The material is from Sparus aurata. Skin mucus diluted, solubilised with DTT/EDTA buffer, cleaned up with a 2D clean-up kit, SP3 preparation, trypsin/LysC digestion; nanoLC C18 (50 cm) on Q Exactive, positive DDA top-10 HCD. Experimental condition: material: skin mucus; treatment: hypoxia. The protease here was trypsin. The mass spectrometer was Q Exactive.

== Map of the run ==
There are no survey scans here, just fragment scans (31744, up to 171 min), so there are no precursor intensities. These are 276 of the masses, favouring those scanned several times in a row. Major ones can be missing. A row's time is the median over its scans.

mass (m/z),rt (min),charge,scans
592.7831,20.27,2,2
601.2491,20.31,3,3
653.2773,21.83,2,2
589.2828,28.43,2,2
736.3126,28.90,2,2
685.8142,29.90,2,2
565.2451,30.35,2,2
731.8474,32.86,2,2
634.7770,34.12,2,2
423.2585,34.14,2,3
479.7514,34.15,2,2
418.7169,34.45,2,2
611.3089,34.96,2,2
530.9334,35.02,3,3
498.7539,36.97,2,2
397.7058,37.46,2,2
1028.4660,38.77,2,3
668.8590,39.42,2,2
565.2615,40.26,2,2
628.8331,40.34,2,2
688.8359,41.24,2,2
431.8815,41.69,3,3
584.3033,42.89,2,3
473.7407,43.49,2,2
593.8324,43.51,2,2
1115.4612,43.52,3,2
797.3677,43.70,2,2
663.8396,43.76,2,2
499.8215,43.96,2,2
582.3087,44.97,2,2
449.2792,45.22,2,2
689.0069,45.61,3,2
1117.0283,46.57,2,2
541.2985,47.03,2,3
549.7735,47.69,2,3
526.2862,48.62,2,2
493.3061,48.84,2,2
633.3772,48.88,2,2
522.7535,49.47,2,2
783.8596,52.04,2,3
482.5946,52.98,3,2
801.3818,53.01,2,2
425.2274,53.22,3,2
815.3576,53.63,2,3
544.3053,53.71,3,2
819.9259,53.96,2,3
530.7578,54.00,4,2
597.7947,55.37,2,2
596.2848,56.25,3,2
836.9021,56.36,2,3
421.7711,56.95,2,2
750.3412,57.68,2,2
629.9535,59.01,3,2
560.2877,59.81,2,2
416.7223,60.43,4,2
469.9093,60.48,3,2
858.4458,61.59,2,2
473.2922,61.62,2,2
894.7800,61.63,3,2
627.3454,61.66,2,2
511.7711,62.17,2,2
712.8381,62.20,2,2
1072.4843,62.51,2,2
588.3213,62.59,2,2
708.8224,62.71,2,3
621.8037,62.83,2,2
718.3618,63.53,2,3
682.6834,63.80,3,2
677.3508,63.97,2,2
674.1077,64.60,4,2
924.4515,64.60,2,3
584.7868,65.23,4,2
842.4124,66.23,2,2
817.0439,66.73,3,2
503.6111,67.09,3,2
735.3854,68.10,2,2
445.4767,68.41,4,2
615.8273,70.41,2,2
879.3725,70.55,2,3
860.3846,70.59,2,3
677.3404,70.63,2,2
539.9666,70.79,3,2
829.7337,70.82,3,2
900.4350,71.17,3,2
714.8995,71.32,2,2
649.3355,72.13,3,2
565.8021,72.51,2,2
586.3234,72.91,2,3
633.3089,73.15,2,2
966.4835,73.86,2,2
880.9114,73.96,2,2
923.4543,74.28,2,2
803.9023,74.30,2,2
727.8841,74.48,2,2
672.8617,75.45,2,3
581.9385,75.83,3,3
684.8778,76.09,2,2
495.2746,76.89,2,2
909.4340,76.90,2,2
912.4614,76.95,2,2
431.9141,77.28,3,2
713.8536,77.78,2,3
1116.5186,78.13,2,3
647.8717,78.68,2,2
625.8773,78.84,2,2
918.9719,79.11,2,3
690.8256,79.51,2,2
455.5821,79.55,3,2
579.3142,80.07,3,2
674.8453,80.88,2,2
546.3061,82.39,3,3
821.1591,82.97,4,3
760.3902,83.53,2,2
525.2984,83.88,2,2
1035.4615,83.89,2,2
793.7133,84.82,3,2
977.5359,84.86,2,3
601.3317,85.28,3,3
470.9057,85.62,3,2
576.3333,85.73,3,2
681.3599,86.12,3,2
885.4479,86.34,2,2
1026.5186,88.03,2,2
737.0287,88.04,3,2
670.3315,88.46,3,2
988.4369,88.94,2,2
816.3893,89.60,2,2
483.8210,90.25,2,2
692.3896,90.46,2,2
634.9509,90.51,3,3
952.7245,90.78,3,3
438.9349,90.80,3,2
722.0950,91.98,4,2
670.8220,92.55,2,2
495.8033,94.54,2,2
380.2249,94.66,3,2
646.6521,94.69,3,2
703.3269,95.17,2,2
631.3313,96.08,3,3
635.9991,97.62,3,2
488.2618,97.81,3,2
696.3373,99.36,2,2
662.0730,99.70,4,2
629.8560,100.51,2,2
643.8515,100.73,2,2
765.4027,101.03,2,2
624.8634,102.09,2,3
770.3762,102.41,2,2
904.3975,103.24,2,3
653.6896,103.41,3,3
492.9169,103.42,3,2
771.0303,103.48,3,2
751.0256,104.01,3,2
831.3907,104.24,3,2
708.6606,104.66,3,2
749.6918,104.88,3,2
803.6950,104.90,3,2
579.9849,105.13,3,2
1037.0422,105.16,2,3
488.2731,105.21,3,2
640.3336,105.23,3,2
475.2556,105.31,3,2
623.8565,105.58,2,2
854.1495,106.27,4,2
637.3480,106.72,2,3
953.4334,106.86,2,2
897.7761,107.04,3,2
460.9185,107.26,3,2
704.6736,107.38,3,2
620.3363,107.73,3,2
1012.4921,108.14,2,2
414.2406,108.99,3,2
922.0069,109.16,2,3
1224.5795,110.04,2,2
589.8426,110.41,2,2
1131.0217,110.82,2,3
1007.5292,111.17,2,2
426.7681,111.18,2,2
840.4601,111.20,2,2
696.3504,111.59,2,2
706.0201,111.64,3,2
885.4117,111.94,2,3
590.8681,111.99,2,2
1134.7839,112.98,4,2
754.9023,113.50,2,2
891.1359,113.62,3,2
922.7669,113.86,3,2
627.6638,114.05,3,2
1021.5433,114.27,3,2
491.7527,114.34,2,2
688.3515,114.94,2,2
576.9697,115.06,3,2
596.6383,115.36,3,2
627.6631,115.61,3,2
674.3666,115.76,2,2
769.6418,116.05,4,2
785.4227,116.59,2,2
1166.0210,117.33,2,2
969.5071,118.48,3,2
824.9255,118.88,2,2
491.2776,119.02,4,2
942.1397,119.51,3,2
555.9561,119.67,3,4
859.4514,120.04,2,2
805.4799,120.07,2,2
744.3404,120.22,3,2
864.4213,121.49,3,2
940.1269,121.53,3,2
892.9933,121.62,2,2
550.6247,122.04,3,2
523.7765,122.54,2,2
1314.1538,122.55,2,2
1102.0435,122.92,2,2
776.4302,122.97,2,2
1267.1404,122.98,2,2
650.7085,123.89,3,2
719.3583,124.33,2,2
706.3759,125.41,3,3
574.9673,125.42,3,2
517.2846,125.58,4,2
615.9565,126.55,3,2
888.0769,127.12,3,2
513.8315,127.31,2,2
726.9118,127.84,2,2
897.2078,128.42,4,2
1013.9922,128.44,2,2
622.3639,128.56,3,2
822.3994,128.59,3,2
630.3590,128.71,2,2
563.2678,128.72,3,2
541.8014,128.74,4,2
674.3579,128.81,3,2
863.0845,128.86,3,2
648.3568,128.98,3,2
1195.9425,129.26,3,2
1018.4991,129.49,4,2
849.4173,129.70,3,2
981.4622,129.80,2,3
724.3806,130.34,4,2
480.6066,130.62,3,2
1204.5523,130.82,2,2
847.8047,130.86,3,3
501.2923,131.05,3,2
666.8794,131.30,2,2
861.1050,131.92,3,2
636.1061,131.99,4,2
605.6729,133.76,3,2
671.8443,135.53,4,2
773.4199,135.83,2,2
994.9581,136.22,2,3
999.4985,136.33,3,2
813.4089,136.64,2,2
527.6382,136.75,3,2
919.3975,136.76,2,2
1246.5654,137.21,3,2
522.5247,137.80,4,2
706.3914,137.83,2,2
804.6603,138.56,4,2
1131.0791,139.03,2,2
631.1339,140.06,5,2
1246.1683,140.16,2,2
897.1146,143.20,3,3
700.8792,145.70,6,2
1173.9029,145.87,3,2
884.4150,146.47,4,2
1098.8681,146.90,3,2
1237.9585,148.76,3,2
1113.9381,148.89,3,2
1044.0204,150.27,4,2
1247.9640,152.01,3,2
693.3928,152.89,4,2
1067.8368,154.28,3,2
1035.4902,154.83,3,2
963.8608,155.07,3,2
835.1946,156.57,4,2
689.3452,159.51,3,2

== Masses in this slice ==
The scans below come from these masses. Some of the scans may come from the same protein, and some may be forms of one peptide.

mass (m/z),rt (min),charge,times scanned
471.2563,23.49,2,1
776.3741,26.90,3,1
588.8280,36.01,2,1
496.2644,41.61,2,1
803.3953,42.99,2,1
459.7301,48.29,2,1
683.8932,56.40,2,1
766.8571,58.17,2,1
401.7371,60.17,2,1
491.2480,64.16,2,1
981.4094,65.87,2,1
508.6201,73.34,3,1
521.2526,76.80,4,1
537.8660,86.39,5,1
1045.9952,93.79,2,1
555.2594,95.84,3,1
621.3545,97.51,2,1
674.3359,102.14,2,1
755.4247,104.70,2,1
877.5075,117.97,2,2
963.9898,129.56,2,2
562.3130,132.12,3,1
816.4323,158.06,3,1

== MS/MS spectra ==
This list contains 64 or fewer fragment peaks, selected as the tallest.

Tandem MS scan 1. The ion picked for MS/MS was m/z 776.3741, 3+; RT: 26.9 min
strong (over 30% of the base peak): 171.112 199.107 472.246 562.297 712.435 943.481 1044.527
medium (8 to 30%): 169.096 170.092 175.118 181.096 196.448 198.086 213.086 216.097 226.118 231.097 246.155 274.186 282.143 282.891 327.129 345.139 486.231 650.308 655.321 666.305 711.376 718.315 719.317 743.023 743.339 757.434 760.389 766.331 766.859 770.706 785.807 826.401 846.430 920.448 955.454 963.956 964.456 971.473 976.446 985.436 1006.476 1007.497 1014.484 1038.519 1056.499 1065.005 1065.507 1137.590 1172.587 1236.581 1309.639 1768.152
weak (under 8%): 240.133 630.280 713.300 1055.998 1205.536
Plausible peptides: {"TPTTSSTDQVHQTPPVSSTEAR": "99%"}
From: G protein signaling modulator 2, like (LOC115591720, A0A671XWQ8)
Ions assigned: 171.112 [a2] | 175.118 [y1] | 181.096 [b2-H2O] | 199.107 [b2] | 213.086 [internal TE-H2O] | 231.097 [internal TE] | 246.155 [y2] | 282.143 [y5++] | 327.129 [internal TDQ-H2O] | 345.139 [internal TDQ] | 472.246 [y9++] | 650.308 [y6] | 655.321 [y12++] | 826.401 [y15++] | 846.430 [y8] | 920.448 [y17++] | 943.481 [y9] | 955.454 [y18-NH3++] | 963.956 [y18++] | 964.456 [y18++ isotope] | 1014.484 [y19++] | 1044.527 [y10] | 1055.998 [y20-H2O++] | 1056.499 [y20-NH3++] | 1065.005 [y20++] | 1065.507 [y20++ isotope] | 1172.587 [y11] | 1309.639 [y12]

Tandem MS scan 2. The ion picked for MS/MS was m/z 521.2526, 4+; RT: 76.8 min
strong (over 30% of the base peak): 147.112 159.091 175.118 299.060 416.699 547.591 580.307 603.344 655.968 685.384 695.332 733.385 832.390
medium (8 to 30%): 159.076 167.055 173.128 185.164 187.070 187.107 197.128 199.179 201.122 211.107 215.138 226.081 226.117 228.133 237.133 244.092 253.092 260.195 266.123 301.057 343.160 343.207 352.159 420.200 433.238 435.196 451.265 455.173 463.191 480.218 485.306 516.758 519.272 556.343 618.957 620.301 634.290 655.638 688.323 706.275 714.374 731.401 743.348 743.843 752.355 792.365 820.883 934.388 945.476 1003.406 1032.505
Plausible peptides: {"VQDVHQDLDSIHDEYLR": "99%"}
From: Desmoplakin (DSP, A0A671Y523)
Ions assigned: 173.128 [internal SI-CO] | 175.118 [y1] | 201.122 [internal SI] | 211.107 [b2-NH3] | 228.133 [b2] | 237.133 [internal VH] | 244.092 [internal QD] | 253.092 [internal HD] | 266.123 [internal HQ] | 343.160 [b3] | 352.159 [internal DVH] | 416.699 [y6++] | 451.265 [y3] | 480.218 [internal QDVH] | 516.758 [y8++] | 547.591 [y13+++] | 580.307 [y4] | 618.957 [y15+++] | 688.323 [y11++] | 695.332 [y5] | 743.843 [y12-NH3++] | 752.355 [y12++] | 820.883 [y13++] | 832.390 [y6] | 945.476 [y7] | 1032.505 [y8]

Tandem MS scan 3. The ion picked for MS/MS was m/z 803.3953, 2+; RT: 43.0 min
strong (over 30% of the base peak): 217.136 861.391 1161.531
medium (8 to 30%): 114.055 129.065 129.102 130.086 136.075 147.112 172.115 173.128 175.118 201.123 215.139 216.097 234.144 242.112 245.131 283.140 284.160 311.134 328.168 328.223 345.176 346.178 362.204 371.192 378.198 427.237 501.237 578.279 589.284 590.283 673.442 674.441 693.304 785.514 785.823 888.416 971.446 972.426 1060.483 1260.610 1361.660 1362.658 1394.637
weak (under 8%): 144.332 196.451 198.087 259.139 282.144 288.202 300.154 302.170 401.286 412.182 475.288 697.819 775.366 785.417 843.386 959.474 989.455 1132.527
Plausible peptides: {"MLTVTAQPADQSESK": "99%"}
From: Heme oxygenase (HMOX1, A0A671YMD0)
Ions assigned: 129.102 [y1-H2O] | 130.086 [y1-NH3] | 147.112 [y1] | 173.128 [internal TV-CO] | 198.087 [internal QS-H2O] | 201.123 [internal TV] | 215.139 [internal LT] | 216.097 [internal QS] | 217.136 [a2] | 234.144 [y2] | 245.131 [b2] | 284.160 [internal TVT-H2O] | 302.170 [internal TVT] | 328.168 [b3-H2O] | 345.176 [y3-H2O] | 346.178 [b3] | 412.182 [internal QPAD] | 427.237 [b4-H2O] | 578.279 [y5] | 693.304 [y6] | 843.386 [y8-H2O] | 861.391 [y8] | 971.446 [y9-H2O] | 972.426 [y9-NH3] | 989.455 [y9] | 1060.483 [y10] | 1161.531 [y11] | 1260.610 [y12] | 1361.660 [y13] | 1362.658 [y13 isotope]

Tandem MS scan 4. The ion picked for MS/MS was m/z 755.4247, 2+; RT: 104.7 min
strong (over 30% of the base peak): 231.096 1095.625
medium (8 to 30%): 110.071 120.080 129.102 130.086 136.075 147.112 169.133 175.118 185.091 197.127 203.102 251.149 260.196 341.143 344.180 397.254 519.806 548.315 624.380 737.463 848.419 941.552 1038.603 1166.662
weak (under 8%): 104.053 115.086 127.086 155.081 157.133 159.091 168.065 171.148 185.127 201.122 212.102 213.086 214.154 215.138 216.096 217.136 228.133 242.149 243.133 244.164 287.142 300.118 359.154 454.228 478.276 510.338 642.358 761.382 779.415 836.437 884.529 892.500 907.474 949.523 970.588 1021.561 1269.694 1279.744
Plausible peptides: {"TEIAGPGFINIHLK": "99%"}
From: Arginine--tRNA ligase, cytoplasmic (RARS1, A0A671U902)
Ions assigned: 110.071 [immonium H] | 120.080 [immonium F] | 127.086 [internal GP-CO] | 129.102 [y1-H2O] | 130.086 [y1-NH3] | 147.112 [y1] | 155.081 [internal GP] | 157.133 [internal IA-CO] | 185.127 [internal IA] | 203.102 [a2] | 212.102 [internal GPG] | 213.086 [b2-H2O] | 215.138 [internal EI-CO] | 228.133 [internal IN] | 231.096 [b2] | 242.149 [internal IAG] | 243.133 [internal EI] | 251.149 [internal IH] | 260.196 [y2] | 344.180 [b3] | 397.254 [y3] | 454.228 [b5-H2O] | 478.276 [internal INIH] | 510.338 [y4] | 519.806 [y9++] | 548.315 [y10++] | 624.380 [y5] | 642.358 [internal PGFINI] | 737.463 [y6] | 884.529 [y7] | 941.552 [y8] | 1038.603 [y9] | 1095.625 [y10] | 1166.662 [y11] | 1279.744 [y12]

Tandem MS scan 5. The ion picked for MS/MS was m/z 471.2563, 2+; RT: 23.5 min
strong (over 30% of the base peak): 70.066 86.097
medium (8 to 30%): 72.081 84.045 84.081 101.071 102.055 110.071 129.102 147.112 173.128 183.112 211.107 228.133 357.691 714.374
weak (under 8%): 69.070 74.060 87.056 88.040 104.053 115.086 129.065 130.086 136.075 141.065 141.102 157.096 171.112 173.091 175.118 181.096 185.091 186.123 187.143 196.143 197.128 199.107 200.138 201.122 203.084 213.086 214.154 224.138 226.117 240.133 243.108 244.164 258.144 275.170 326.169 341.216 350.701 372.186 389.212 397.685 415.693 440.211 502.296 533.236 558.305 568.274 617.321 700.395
Plausible peptides: {"INPDLNQK": "99%"}
From: mitogen-activated protein kinase kinase (MAP2K6, A0A671YP90)
Ions assigned: 70.066 [immonium P] | 84.045 [immonium Q-NH3] | 84.081 [immonium K-NH3] | 86.097 [immonium L/I] | 87.056 [immonium N] | 88.040 [immonium D] | 101.071 [immonium Q] | 129.102 [y1-H2O] | 130.086 [y1-NH3] | 147.112 [y1] | 185.091 [internal PD-CO] | 200.138 [a2] | 211.107 [b2-NH3] | 213.086 [internal PD] | 228.133 [b2] | 243.108 [internal NQ] | 258.144 [y2-NH3] | 275.170 [y2] | 326.169 [internal PDL] | 357.691 [y6++] | 372.186 [y3-NH3] | 389.212 [y3] | 440.211 [b4] | 502.296 [y4] | 617.321 [y5] | 714.374 [y6]

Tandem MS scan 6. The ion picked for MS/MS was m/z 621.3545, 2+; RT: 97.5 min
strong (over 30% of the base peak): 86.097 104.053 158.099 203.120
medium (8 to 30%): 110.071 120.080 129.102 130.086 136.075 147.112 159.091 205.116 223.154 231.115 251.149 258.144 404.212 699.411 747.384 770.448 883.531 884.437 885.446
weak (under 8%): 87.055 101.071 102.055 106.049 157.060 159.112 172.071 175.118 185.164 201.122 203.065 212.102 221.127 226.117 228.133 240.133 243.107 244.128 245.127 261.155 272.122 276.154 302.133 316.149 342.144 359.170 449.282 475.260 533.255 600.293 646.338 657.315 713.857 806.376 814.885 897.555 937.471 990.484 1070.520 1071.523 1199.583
Plausible peptides: {"NPFLAPVTLNR": "99%"}
From: NADPH--cytochrome P450 reductase (POR, A0A671WTI9)
Ions assigned: 86.097 [immonium L/I] | 87.055 [a1] | 120.080 [immonium F] | 175.118 [y1] | 212.102 [b2] | 342.144 [b3-NH3] | 359.170 [b3] | 699.411 [y6] | 770.448 [y7] | 883.531 [y8]
Probably mixed in: MVSDINGAWHTLEGAEK/3 at m/z 619.96, with 147.112 [y1] | 231.115 [b2] | 276.154 [y2] | 404.212 [y4] | 533.255 [y5] | 646.338 [y6] | 747.384 [y7] | 884.437 [y8] | 1070.520 [y9]

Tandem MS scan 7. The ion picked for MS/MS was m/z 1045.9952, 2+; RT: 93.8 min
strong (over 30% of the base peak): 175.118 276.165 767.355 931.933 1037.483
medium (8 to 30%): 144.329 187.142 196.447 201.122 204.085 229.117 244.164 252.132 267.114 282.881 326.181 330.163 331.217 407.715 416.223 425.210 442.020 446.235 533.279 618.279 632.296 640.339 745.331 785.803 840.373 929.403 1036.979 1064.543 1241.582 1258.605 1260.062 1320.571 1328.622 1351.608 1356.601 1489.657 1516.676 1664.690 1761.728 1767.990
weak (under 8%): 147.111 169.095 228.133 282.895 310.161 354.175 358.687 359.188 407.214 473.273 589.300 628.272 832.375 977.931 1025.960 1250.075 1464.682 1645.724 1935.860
Plausible peptides: {"LDTVEGMSPLAQMEEERR": "90%"}
From: Septin (SEPTIN7, A0A671WQN1)
Ions assigned: 175.118 [y1] | 201.122 [a2] | 229.117 [b2] | 330.163 [b3] | 331.217 [y2] | 589.300 [y4] | 767.355 [y13++] | 931.933 [y16++] | 1036.979 [precursor-H2O++] | 1037.483 [precursor-NH3++] | 1241.582 [y10-NH3] | 1258.605 [y10] | 1328.622 [y11-NH3] | 1356.601 [b13-NH3] | 1516.676 [y13-NH3] | 1645.724 [y14-NH3]

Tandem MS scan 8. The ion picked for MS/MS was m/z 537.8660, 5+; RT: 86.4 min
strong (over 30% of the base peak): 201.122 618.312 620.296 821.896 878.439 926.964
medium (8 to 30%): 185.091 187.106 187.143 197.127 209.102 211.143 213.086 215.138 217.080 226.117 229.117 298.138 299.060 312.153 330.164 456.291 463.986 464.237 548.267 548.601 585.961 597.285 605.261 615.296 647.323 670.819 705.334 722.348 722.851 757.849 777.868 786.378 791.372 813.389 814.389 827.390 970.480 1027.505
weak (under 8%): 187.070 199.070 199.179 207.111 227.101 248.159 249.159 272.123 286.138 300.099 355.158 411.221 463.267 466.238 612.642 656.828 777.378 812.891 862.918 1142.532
Plausible peptides: {"LDTVEGMSPLAQMEEERREHVTK": "99%"}
From: Septin (SEPTIN7, A0A671WQN1)
Ions assigned: 185.091 [internal SP] | 187.070 [internal EG] | 199.070 [internal DT-H2O] | 201.122 [a2] | 211.143 [internal PL] | 217.080 [internal DT] | 229.117 [b2] | 248.159 [y2] | 286.138 [internal VEG] | 312.153 [b3-H2O] | 330.164 [b3] | 411.221 [b4-H2O] | 463.267 [y7++] | 548.267 [y13+++] | 548.601 [y13+++ isotope] | 585.961 [y14+++] | 597.285 [b6-H2O] | 615.296 [b6] | 618.312 [y15+++] | 647.323 [y16+++] | 656.828 [y10++] | 722.348 [y11++] | 722.851 [y11++ isotope] | 777.378 [y12-H2O++] | 777.868 [y12-NH3++] | 786.378 [y12++] | 812.891 [y13-H2O++] | 813.389 [y13-H2O++ isotope] | 821.896 [y13++] | 878.439 [y14++] | 926.964 [y15++] | 970.480 [y16++]

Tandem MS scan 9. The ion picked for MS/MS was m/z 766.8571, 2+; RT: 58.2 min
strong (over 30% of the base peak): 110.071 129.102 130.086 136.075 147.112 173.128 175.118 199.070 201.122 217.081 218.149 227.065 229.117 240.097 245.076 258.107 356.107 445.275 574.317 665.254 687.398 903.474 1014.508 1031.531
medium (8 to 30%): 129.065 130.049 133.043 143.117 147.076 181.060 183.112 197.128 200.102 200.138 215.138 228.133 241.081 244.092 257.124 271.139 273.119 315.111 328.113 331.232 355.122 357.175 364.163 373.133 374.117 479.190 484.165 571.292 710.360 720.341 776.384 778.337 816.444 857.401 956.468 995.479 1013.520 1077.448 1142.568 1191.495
Plausible peptides: {"EDEQQSELENIAK": "99%"}
From: DNA ligase (LIG3, A0A671V693)
Ions assigned: 129.102 [y1-H2O] | 130.086 [y1-NH3] | 147.112 [y1] | 200.138 [y2-H2O] | 201.122 [y2-NH3] | 217.081 [a2] | 218.149 [y2] | 227.065 [b2-H2O] | 228.133 [internal NI] | 240.097 [internal EQ-H2O] | 244.092 [internal EN] | 245.076 [b2] | 257.124 [internal QQ] | 258.107 [internal EQ] | 331.232 [y3] | 355.122 [internal DEQ-H2O] | 356.107 [b3-H2O] | 357.175 [internal LEN] | 373.133 [internal DEQ] | 374.117 [b3] | 445.275 [y4] | 484.165 [b4-H2O] | 571.292 [y10-H2O++] | 574.317 [y5] | 687.398 [y6] | 816.444 [y7] | 903.474 [y8] | 1013.520 [y9-H2O] | 1014.508 [y9-NH3] | 1031.531 [y9] | 1142.568 [y10-NH3]

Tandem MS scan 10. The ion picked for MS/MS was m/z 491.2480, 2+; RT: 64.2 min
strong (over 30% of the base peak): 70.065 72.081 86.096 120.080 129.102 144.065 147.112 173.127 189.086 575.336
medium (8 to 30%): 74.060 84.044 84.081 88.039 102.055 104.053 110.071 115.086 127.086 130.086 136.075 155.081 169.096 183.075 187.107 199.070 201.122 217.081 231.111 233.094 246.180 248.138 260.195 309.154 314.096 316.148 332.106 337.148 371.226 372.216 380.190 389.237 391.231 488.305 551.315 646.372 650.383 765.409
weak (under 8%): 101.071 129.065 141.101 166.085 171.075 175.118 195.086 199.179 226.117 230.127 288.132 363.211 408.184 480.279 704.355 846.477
Plausible peptides: {"DTDVASFVK": "99%"}
From: mitogen-activated protein kinase kinase (MAP2K6, A0A671YP90)
Ions assigned: 72.081 [immonium V] | 74.060 [immonium T] | 84.081 [immonium K-NH3] | 88.039 [a1] | 120.080 [immonium F] | 129.102 [y1-H2O] | 130.086 [y1-NH3] | 147.112 [y1] | 189.086 [a2] | 199.070 [b2-H2O] | 217.081 [b2] | 246.180 [y2] | 314.096 [b3-H2O] | 316.148 [internal TDV] | 332.106 [b3] | 480.279 [y4] | 551.315 [y5] | 650.383 [y6] | 765.409 [y7]

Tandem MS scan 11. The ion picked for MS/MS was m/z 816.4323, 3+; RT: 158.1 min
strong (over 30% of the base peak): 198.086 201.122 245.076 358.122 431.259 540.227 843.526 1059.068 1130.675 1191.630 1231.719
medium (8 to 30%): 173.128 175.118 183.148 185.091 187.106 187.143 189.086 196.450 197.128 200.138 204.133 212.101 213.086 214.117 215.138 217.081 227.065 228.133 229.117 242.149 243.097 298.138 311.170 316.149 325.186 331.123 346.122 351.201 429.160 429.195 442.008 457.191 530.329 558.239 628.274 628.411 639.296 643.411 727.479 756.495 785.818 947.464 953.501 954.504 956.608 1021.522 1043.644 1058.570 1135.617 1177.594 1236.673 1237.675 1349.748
Plausible peptides: {"[Acetyl]-AEDVTVSEETLTSSLSLLVNLGK": "99%"}
From: Selenoprotein L (selenol, A0A671V8T0)
Ions assigned: 187.106 [y2-NH3] | 204.133 [y2] | 243.097 [b2] | 298.138 [internal DVT-H2O] | 316.149 [internal DVT] | 346.122 [internal SEE] | 358.122 [b3] | 429.195 [a4] | 431.259 [y4] | 457.191 [b4] | 530.329 [y5] | 540.227 [b5-H2O] | 558.239 [b5] | 639.296 [b6-H2O] | 643.411 [y6] | 756.495 [y7] | 843.526 [y8] | 956.608 [y9] | 1043.644 [y10] | 1130.675 [y11] | 1231.719 [y12]

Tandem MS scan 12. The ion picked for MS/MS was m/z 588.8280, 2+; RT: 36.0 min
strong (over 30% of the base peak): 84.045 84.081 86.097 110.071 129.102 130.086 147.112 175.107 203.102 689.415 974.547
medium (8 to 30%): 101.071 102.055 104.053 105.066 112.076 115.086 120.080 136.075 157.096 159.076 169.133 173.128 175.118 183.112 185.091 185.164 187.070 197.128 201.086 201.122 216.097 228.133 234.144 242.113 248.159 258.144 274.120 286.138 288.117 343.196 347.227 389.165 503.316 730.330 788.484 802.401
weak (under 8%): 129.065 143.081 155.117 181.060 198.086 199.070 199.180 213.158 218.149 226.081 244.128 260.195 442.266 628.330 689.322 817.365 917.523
Plausible peptides: {"TTGEVVSGVVTK": "99%"}
From: Cytoskeleton associated protein 5 (CKAP5, A0A671X8D2)
Ions assigned: 84.045 [immonium E-H2O] | 84.081 [immonium K-NH3] | 102.055 [immonium E] | 129.102 [y1-H2O] | 130.086 [y1-NH3] | 147.112 [y1] | 175.107 [a2] | 185.091 [b2-H2O] | 203.102 [b2] | 242.113 [b3-H2O] | 244.128 [internal VSG] | 248.159 [y2] | 286.138 [internal GEV] | 288.117 [internal TGE] | 343.196 [internal VVSG] | 347.227 [y3] | 389.165 [b4] | 503.316 [y5] | 689.415 [y7] | 788.484 [y8] | 917.523 [y9] | 974.547 [y10]

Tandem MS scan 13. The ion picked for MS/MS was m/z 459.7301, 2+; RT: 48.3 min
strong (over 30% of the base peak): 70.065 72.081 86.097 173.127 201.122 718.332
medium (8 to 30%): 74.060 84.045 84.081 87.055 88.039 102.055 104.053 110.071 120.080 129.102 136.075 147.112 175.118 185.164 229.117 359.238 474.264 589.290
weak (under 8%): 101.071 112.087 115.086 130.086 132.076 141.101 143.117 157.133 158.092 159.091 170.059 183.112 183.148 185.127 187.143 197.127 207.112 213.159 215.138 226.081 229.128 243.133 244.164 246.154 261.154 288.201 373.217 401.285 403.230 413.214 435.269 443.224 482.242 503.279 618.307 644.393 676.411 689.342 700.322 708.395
Plausible peptides: {"SLEDDLAR": "99%"}
From: Desmoplakin (DSP, A0A671Y523)
Ions assigned: 84.045 [immonium E-H2O] | 86.097 [immonium L/I] | 88.039 [immonium D] | 102.055 [immonium E] | 112.087 [immonium R-NH3] | 157.133 [internal LA-CO] | 158.092 [y1-NH3] | 173.127 [a2] | 175.118 [y1] | 183.112 [b2-H2O] | 185.127 [internal LA] | 201.122 [b2] | 215.138 [internal LE-CO] | 229.117 [internal DL] | 229.128 [y2-NH3] | 243.133 [internal LE] | 246.154 [y2] | 359.238 [y3] | 474.264 [y4] | 589.290 [y5] | 700.322 [y6-H2O] | 718.332 [y6]

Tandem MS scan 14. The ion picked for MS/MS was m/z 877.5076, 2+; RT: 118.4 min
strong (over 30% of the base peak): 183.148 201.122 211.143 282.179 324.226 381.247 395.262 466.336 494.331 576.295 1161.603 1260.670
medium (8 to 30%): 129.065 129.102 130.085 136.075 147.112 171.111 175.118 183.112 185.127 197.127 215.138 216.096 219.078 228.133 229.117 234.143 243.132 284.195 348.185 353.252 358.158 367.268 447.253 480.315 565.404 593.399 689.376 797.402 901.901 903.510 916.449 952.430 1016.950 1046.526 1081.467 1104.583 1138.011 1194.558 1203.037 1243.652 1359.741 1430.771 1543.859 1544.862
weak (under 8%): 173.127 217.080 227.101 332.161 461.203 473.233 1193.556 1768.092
Plausible peptides: {"LPLAVVGSNTIIEVNSK": "99%"}
From: Septin (SEPTIN7, A0A671WQN1)
Ions assigned: 129.102 [y1-H2O] | 130.085 [y1-NH3] | 147.112 [y1] | 171.111 [internal AV] | 183.148 [a2] | 185.127 [internal LA] | 197.127 [internal TI-H2O] | 201.122 [internal EV-CO] | 211.143 [b2] | 215.138 [internal TI] | 216.096 [internal NT] | 229.117 [internal EV] | 234.143 [y2] | 243.132 [internal IE] | 282.179 [internal PLA] | 284.195 [internal LAV] | 324.226 [b3] | 348.185 [y3] | 367.268 [a4] | 381.247 [internal PLAV] | 395.262 [b4] | 447.253 [y4] | 466.336 [a5] | 480.315 [internal PLAVV] | 494.331 [b5] | 565.404 [a6] | 576.295 [y5] | 593.399 [b6] | 689.376 [y6] | 903.510 [y8] | 1104.583 [y10] | 1161.603 [y11] | 1243.652 [y12-NH3] | 1260.670 [y12] | 1359.741 [y13] | 1430.771 [y14] | 1543.859 [y15] | 1544.862 [y15 isotope]

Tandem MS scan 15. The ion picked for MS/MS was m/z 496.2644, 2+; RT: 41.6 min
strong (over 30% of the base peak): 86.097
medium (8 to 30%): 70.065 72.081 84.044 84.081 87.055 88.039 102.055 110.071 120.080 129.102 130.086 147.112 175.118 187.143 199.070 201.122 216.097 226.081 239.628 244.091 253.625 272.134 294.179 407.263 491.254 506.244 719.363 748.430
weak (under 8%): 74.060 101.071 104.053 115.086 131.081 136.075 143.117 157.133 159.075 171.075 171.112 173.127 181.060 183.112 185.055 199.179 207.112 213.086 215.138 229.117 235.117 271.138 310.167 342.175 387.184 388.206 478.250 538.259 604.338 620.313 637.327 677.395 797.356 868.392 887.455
Plausible peptides: {"NEANGVIFK": "99%"}
From: Glycerol-3-phosphate dehydrogenase [NAD(+)] (LOC115577296, A0A671WUQ5)
Ions assigned: 72.081 [immonium V] | 84.044 [immonium E-H2O] | 84.081 [immonium K-NH3] | 86.097 [immonium L/I] | 87.055 [a1] | 102.055 [immonium E] | 120.080 [immonium F] | 129.102 [y1-H2O] | 130.086 [y1-NH3] | 147.112 [y1] | 216.097 [a2] | 226.081 [b2-H2O] | 244.091 [b2] | 271.138 [internal NGV] | 294.179 [y2] | 342.175 [internal ANGV] | 407.263 [y3] | 677.395 [y6] | 748.430 [y7]
Probably mixed in: RDPHLAC[Carbamidomethyl]VAYER/3 at m/z 496.25, with 175.118 [y1] | 272.134 [b2] | 506.244 [b4] | 538.259 [y4] | 637.327 [y5] | 797.356 [y6] | 868.392 [y7]

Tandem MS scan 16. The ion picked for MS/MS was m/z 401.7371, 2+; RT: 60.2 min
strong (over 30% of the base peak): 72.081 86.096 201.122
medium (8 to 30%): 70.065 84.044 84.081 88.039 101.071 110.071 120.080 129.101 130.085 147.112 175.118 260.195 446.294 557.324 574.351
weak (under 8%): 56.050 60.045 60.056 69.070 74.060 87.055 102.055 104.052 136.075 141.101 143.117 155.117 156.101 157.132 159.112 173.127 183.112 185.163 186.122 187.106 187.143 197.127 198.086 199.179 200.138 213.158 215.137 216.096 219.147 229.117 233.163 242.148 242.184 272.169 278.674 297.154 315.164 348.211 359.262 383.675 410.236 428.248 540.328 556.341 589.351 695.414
Plausible peptides: {"DLQSVLK": "99%"}
From: Plakophilin 1b (PKP1, A0A671YUV4)
Ions assigned: 60.045 [immonium S] | 72.081 [immonium V] | 84.044 [immonium Q-NH3] | 84.081 [immonium K-NH3] | 86.096 [immonium L/I] | 88.039 [a1] | 101.071 [immonium Q] | 129.101 [y1-H2O] | 130.085 [y1-NH3] | 147.112 [y1] | 159.112 [internal SV-CO] | 185.163 [internal VL-CO] | 187.106 [internal SV] | 198.086 [internal QS-H2O] | 201.122 [a2] | 213.158 [internal VL] | 215.137 [y4-NH3++] | 216.096 [internal QS] | 229.117 [b2] | 242.148 [internal LQ] | 242.184 [y2-H2O] | 260.195 [y2] | 278.674 [y5-H2O++] | 297.154 [internal QSV-H2O] | 315.164 [internal QSV] | 359.262 [y3] | 428.248 [internal LQSV] | 446.294 [y4] | 556.341 [y5-H2O] | 557.324 [y5-NH3] | 574.351 [y5]

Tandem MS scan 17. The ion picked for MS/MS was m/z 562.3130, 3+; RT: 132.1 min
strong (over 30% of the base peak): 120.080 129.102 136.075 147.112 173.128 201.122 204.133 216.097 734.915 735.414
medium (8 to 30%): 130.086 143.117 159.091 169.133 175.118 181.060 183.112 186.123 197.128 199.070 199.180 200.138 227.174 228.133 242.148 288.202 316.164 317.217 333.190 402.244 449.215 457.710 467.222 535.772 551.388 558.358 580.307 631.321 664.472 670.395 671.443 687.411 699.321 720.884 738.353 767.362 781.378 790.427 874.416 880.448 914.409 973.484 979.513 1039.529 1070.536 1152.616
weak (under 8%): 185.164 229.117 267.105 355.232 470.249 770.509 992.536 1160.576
Plausible peptides: {"SQEGRPMQVIGALIGK with an M+1 precursor": "90%", "HEVTILSGLNEFVVK": "5%"}
The fragments do not clearly separate these candidates.
Ions assigned for the leading candidate: 129.102 [y1-H2O] | 130.086 [y1-NH3] | 147.112 [y1] | 186.123 [y2-H2O] | 199.070 [b2-NH3] | 204.133 [y2] | 216.097 [b2] | 242.148 [internal IGA] | 317.217 [y3] | 355.232 [internal IGAL] | 457.710 [b8++] | 558.358 [y6] | 670.395 [y13++] | 671.443 [y7] | 734.915 [y14++] | 735.414 [y14++ isotope] | 770.509 [y8] | 790.427 [y15-NH3++] | 914.409 [b8]
Probably mixed in: SILLNSHTDVVPVFQEHWK/4 at m/z 563.05, with 201.122 [b2] | 333.190 [y2] | 470.249 [y3] | 874.416 [y6] | 973.484 [y7] | 1070.536 [y8]

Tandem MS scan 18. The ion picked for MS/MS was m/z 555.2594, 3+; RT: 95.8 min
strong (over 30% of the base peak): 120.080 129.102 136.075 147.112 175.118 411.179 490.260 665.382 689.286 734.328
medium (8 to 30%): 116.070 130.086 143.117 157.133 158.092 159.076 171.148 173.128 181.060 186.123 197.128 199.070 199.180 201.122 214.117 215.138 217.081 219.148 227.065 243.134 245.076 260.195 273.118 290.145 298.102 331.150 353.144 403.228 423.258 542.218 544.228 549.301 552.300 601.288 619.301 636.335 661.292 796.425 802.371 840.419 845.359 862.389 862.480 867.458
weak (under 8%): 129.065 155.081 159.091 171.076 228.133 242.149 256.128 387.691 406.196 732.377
Plausible peptides: {"C[Carbamidomethyl]LHMFLQDESIDR": "99%"}
From: Sorting nexin 12 (SNX12, A0A671VAL4)
Ions assigned: 120.080 [immonium F] | 158.092 [y1-NH3] | 173.128 [internal SI-CO] | 175.118 [y1] | 199.070 [internal ES-H2O] | 201.122 [internal SI] | 217.081 [internal ES] | 227.065 [internal DE-H2O] | 242.149 [internal LQ] | 245.076 [internal DE] | 273.118 [y2-NH3] | 290.145 [y2] | 403.228 [y3] | 411.179 [b3] | 490.260 [y4] | 542.218 [b4] | 601.288 [y5-H2O] | 619.301 [y5] | 661.292 [a5] | 689.286 [b5] | 734.328 [y6] | 802.371 [b6] | 845.359 [y7-NH3] | 862.389 [y7]

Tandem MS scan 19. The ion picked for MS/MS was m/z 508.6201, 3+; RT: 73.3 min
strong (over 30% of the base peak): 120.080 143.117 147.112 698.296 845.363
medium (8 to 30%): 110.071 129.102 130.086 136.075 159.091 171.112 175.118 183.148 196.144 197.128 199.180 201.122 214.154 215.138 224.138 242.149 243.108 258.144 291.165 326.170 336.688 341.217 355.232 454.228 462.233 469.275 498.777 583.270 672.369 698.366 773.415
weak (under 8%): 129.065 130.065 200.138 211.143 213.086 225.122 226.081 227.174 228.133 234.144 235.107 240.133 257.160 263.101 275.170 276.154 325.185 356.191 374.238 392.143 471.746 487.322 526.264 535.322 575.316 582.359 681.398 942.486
Plausible peptides: {"IIQNLPDNELVQK": "99%"}
From: Arginine--tRNA ligase, cytoplasmic (RARS1, A0A671U902)
Ions assigned: 129.102 [y1-H2O] | 130.086 [y1-NH3] | 147.112 [y1] | 199.180 [a2] | 227.174 [b2] | 257.160 [y2-H2O] | 258.144 [y2-NH3] | 275.170 [y2] | 355.232 [b3] | 374.238 [y3] | 469.275 [b4] | 471.746 [y8++] | 487.322 [y4] | 582.359 [b5] | 942.486 [y8]
Probably mixed in: QLTPIWEK/2 at m/z 507.78, with 242.149 [b2] | 276.154 [y2] | 462.233 [y3] | 575.316 [y4] | 672.369 [y5] | 773.415 [y6]

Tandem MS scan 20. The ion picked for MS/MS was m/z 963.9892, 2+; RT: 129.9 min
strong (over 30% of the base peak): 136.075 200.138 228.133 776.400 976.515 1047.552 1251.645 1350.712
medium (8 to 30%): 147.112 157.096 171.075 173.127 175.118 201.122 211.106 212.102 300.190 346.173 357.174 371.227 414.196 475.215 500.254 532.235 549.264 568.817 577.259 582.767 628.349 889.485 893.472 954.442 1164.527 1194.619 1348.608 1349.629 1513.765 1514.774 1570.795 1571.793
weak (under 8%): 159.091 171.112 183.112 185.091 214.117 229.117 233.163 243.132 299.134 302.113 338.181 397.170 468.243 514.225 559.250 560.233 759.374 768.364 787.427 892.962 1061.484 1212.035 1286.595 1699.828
Plausible peptides: {"NLEGYVGFASLPNQVYR": "99%"}
From: Septin (SEPTIN7, A0A671WQN1)
Ions assigned: 136.075 [immonium Y] | 157.096 [internal VG] | 173.127 [internal SL-CO] | 175.118 [y1] | 183.112 [internal SL-H2O] | 200.138 [a2] | 201.122 [internal SL] | 211.106 [b2-NH3] | 212.102 [internal PN] | 228.133 [b2] | 243.132 [internal LE] | 338.181 [y2] | 357.174 [b3] | 397.170 [b4-NH3] | 414.196 [b4] | 549.264 [a5] | 559.250 [b5-H2O] | 560.233 [b5-NH3] | 577.259 [b5] | 759.374 [y6-NH3] | 776.400 [y6] | 889.485 [y7] | 976.515 [y8] | 1047.552 [y9] | 1194.619 [y10] | 1251.645 [y11] | 1350.712 [y12] | 1513.765 [y13] | 1514.774 [y13 isotope] | 1570.795 [y14] | 1571.793 [y14 isotope] | 1699.828 [y15]

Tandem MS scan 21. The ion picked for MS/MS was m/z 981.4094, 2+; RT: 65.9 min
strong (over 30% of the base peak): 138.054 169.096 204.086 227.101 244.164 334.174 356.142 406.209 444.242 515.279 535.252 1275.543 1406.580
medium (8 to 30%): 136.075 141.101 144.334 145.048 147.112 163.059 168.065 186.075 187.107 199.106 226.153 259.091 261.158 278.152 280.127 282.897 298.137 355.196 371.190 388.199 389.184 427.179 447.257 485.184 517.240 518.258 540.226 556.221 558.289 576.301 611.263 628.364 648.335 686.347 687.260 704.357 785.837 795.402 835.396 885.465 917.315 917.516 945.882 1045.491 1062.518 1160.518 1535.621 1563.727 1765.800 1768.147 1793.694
Plausible peptides: {"APEEEMDDC[Carbamidomethyl]DAALAAEPK": "99%"}
From: Eukaryotic translation elongation factor 1 gamma (EEF1G, A0A671VRJ6)
Ions assigned: 141.101 [a2] | 147.112 [y1] | 169.096 [b2] | 199.106 [internal PE-CO] | 226.153 [y2-H2O] | 227.101 [internal PE] | 244.164 [y2] | 259.091 [internal EE] | 280.127 [b3-H2O] | 298.137 [b3] | 355.196 [y3-H2O] | 356.142 [internal PEE] | 371.190 [internal DAAL] | 427.179 [b4] | 444.242 [y4] | 485.184 [internal PEEE] | 515.279 [y5] | 556.221 [b5] | 628.364 [y6] | 687.260 [b6] | 885.465 [y9] | 917.315 [b8] | 945.882 [y17++] | 1045.491 [y10] | 1160.518 [y11] | 1275.543 [y12] | 1406.580 [y13] | 1535.621 [y14] | 1793.694 [y16]

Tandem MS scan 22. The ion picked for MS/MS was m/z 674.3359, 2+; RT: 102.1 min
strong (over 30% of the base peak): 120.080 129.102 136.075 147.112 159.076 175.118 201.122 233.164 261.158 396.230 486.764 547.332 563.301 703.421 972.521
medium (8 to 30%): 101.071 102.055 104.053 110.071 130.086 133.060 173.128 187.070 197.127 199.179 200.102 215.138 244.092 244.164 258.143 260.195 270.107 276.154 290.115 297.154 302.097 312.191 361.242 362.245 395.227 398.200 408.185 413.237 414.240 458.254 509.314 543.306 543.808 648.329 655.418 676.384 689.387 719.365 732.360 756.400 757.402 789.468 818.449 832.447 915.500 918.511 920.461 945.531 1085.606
Plausible peptides: {"DADQELISSLEK": "99%"}
From: Serine/threonine-protein kinase ppk4-like (LOC115590299, A0A671YUU1)
Ions assigned: 101.071 [immonium Q] | 102.055 [immonium E] | 129.102 [y1-H2O] | 130.086 [y1-NH3] | 147.112 [y1] | 159.076 [a2] | 187.070 [b2] | 258.143 [y2-H2O] | 276.154 [y2] | 302.097 [b3] | 458.254 [y4-H2O] | 563.301 [y5] | 676.384 [y6] | 789.468 [y7] | 918.511 [y8]
Probably mixed in: FLIGPDGVPFKR/2 at m/z 673.39, with 175.118 [y1] | 261.158 [b2] | 547.332 [y4] | 703.421 [y6] | 818.449 [y7] | 915.500 [y8] | 972.521 [y9] | 1085.606 [y10]

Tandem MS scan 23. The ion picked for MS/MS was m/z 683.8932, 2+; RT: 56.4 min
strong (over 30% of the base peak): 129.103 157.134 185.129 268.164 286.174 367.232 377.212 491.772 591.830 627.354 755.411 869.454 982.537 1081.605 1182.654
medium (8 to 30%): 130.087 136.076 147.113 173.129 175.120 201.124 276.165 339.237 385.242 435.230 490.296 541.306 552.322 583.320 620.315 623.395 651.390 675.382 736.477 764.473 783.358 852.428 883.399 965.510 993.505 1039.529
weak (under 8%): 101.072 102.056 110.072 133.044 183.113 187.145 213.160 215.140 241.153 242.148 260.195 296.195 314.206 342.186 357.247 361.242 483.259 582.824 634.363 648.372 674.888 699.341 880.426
Plausible peptides: {"ALTVLNQHLTTR": "99%"}
From: Eukaryotic translation elongation factor 1 gamma (EEF1G, A0A671VRJ6)
Ions assigned: 101.072 [immonium Q] | 110.072 [immonium H] | 157.134 [a2] | 173.129 [internal TV-CO] | 175.120 [y1] | 183.113 [internal TV-H2O] | 185.129 [b2] | 187.145 [internal LT-CO] | 201.124 [internal TV] | 213.160 [internal VL] | 215.140 [internal LT] | 268.164 [b3-H2O] | 276.165 [y2] | 286.174 [b3] | 296.195 [internal LTV-H2O] | 314.206 [internal LTV] | 357.247 [a4] | 367.232 [b4-H2O] | 377.212 [y3] | 385.242 [b4] | 435.230 [y7++] | 483.259 [y8-NH3++] | 490.296 [y4] | 491.772 [y8++] | 541.306 [y9++] | 582.824 [y10-H2O++] | 583.320 [y10-NH3++] | 591.830 [y10++] | 627.354 [y5] | 648.372 [y11++] | 674.888 [precursor-H2O++] | 675.382 [precursor-NH3++] | 755.411 [y6] | 852.428 [y7-NH3] | 869.454 [y7] | 965.510 [y8-NH3] | 982.537 [y8] | 1081.605 [y9] | 1182.654 [y10]
Probably mixed in: QGRPIVIC[Carbamidomethyl]DKDDYETIK/3 at m/z 684.02, with 147.113 [y1] | 260.195 [y2] | 342.186 [b3] | 361.242 [y3] | 552.322 [b5] | 651.390 [b6] | 764.473 [b7] | 883.399 [y7] | 1039.529 [b9]

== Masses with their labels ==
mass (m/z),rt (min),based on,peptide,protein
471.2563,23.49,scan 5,INPDLNQK,MAP2K6
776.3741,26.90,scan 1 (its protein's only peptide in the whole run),TPTTSSTDQVHQTPPVSSTEAR,"G protein signaling modulator 2, like (A0A671XWQ8) (rests on one peptide)"
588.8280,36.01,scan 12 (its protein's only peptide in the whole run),TTGEVVSGVVTK,CKAP5 (rests on one peptide)
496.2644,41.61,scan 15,NEANGVIFK,Glycerol-3-phosphate dehydrogenase [NAD(+)] (A0A671WUQ5)
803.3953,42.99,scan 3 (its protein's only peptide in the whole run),MLTVTAQPADQSESK,HMOX1 (rests on one peptide)
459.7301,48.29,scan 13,SLEDDLAR,DSP
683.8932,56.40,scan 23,ALTVLNQHLTTR,EEF1G
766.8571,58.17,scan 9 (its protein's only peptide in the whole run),EDEQQSELENIAK,LIG3 (rests on one peptide)
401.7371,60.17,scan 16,DLQSVLK,PKP1
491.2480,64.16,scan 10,DTDVASFVK,MAP2K6
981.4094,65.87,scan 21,APEEEMDDC[Carbamidomethyl]DAALAAEPK,EEF1G
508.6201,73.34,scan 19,IIQNLPDNELVQK,RARS1
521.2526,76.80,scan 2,VQDVHQDLDSIHDEYLR,DSP
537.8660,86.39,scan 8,LDTVEGMSPLAQMEEERREHVTK,SEPTIN7
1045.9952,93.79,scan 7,LDTVEGMSPLAQMEEERR,SEPTIN7
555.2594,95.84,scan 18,C[Carbamidomethyl]LHMFLQDESIDR,SNX12
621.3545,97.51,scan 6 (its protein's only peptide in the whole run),NPFLAPVTLNR,POR (rests on one peptide)
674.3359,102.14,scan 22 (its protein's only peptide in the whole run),DADQELISSLEK,Serine/threonine-protein kinase ppk4-like (A0A671YUU1) (rests on one peptide)
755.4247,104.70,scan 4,TEIAGPGFINIHLK,RARS1
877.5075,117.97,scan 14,LPLAVVGSNTIIEVNSK,SEPTIN7
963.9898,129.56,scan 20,NLEGYVGFASLPNQVYR,SEPTIN7
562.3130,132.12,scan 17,SQEGRPMQVIGALIGK with an M+1 precursor,-
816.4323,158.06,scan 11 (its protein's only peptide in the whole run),[Acetyl]-AEDVTVSEETLTSSLSLLVNLGK,selenol (rests on one peptide)

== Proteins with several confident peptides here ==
- Scans 2 and 13: 2 peptides of Desmoplakin (DSP, A0A671Y523). These scans cover residues 712-728 and 1065-1072 of its 2715 residues.
- Scans 4 and 19: 2 peptides of Arginine--tRNA ligase, cytoplasmic (RARS1, A0A671U902). These scans cover residues 149-175 of its 668 residues.
- Scans 5 and 10: 2 peptides of mitogen-activated protein kinase kinase (MAP2K6, A0A671YP90). These scans cover residues 227-234 and 323-331 of its 336 residues.
- Scans 7, 8, 14 and 20: 4 peptides of Septin (SEPTIN7, A0A671WQN1). These scans cover residues 11-27, 229-245 and 320-342 of its 431 residues.
- Scans 21 and 23: 2 peptides of Eukaryotic translation elongation factor 1 gamma (EEF1G, A0A671VRJ6). These scans cover residues 138-149 and 258-275 of its 429 residues.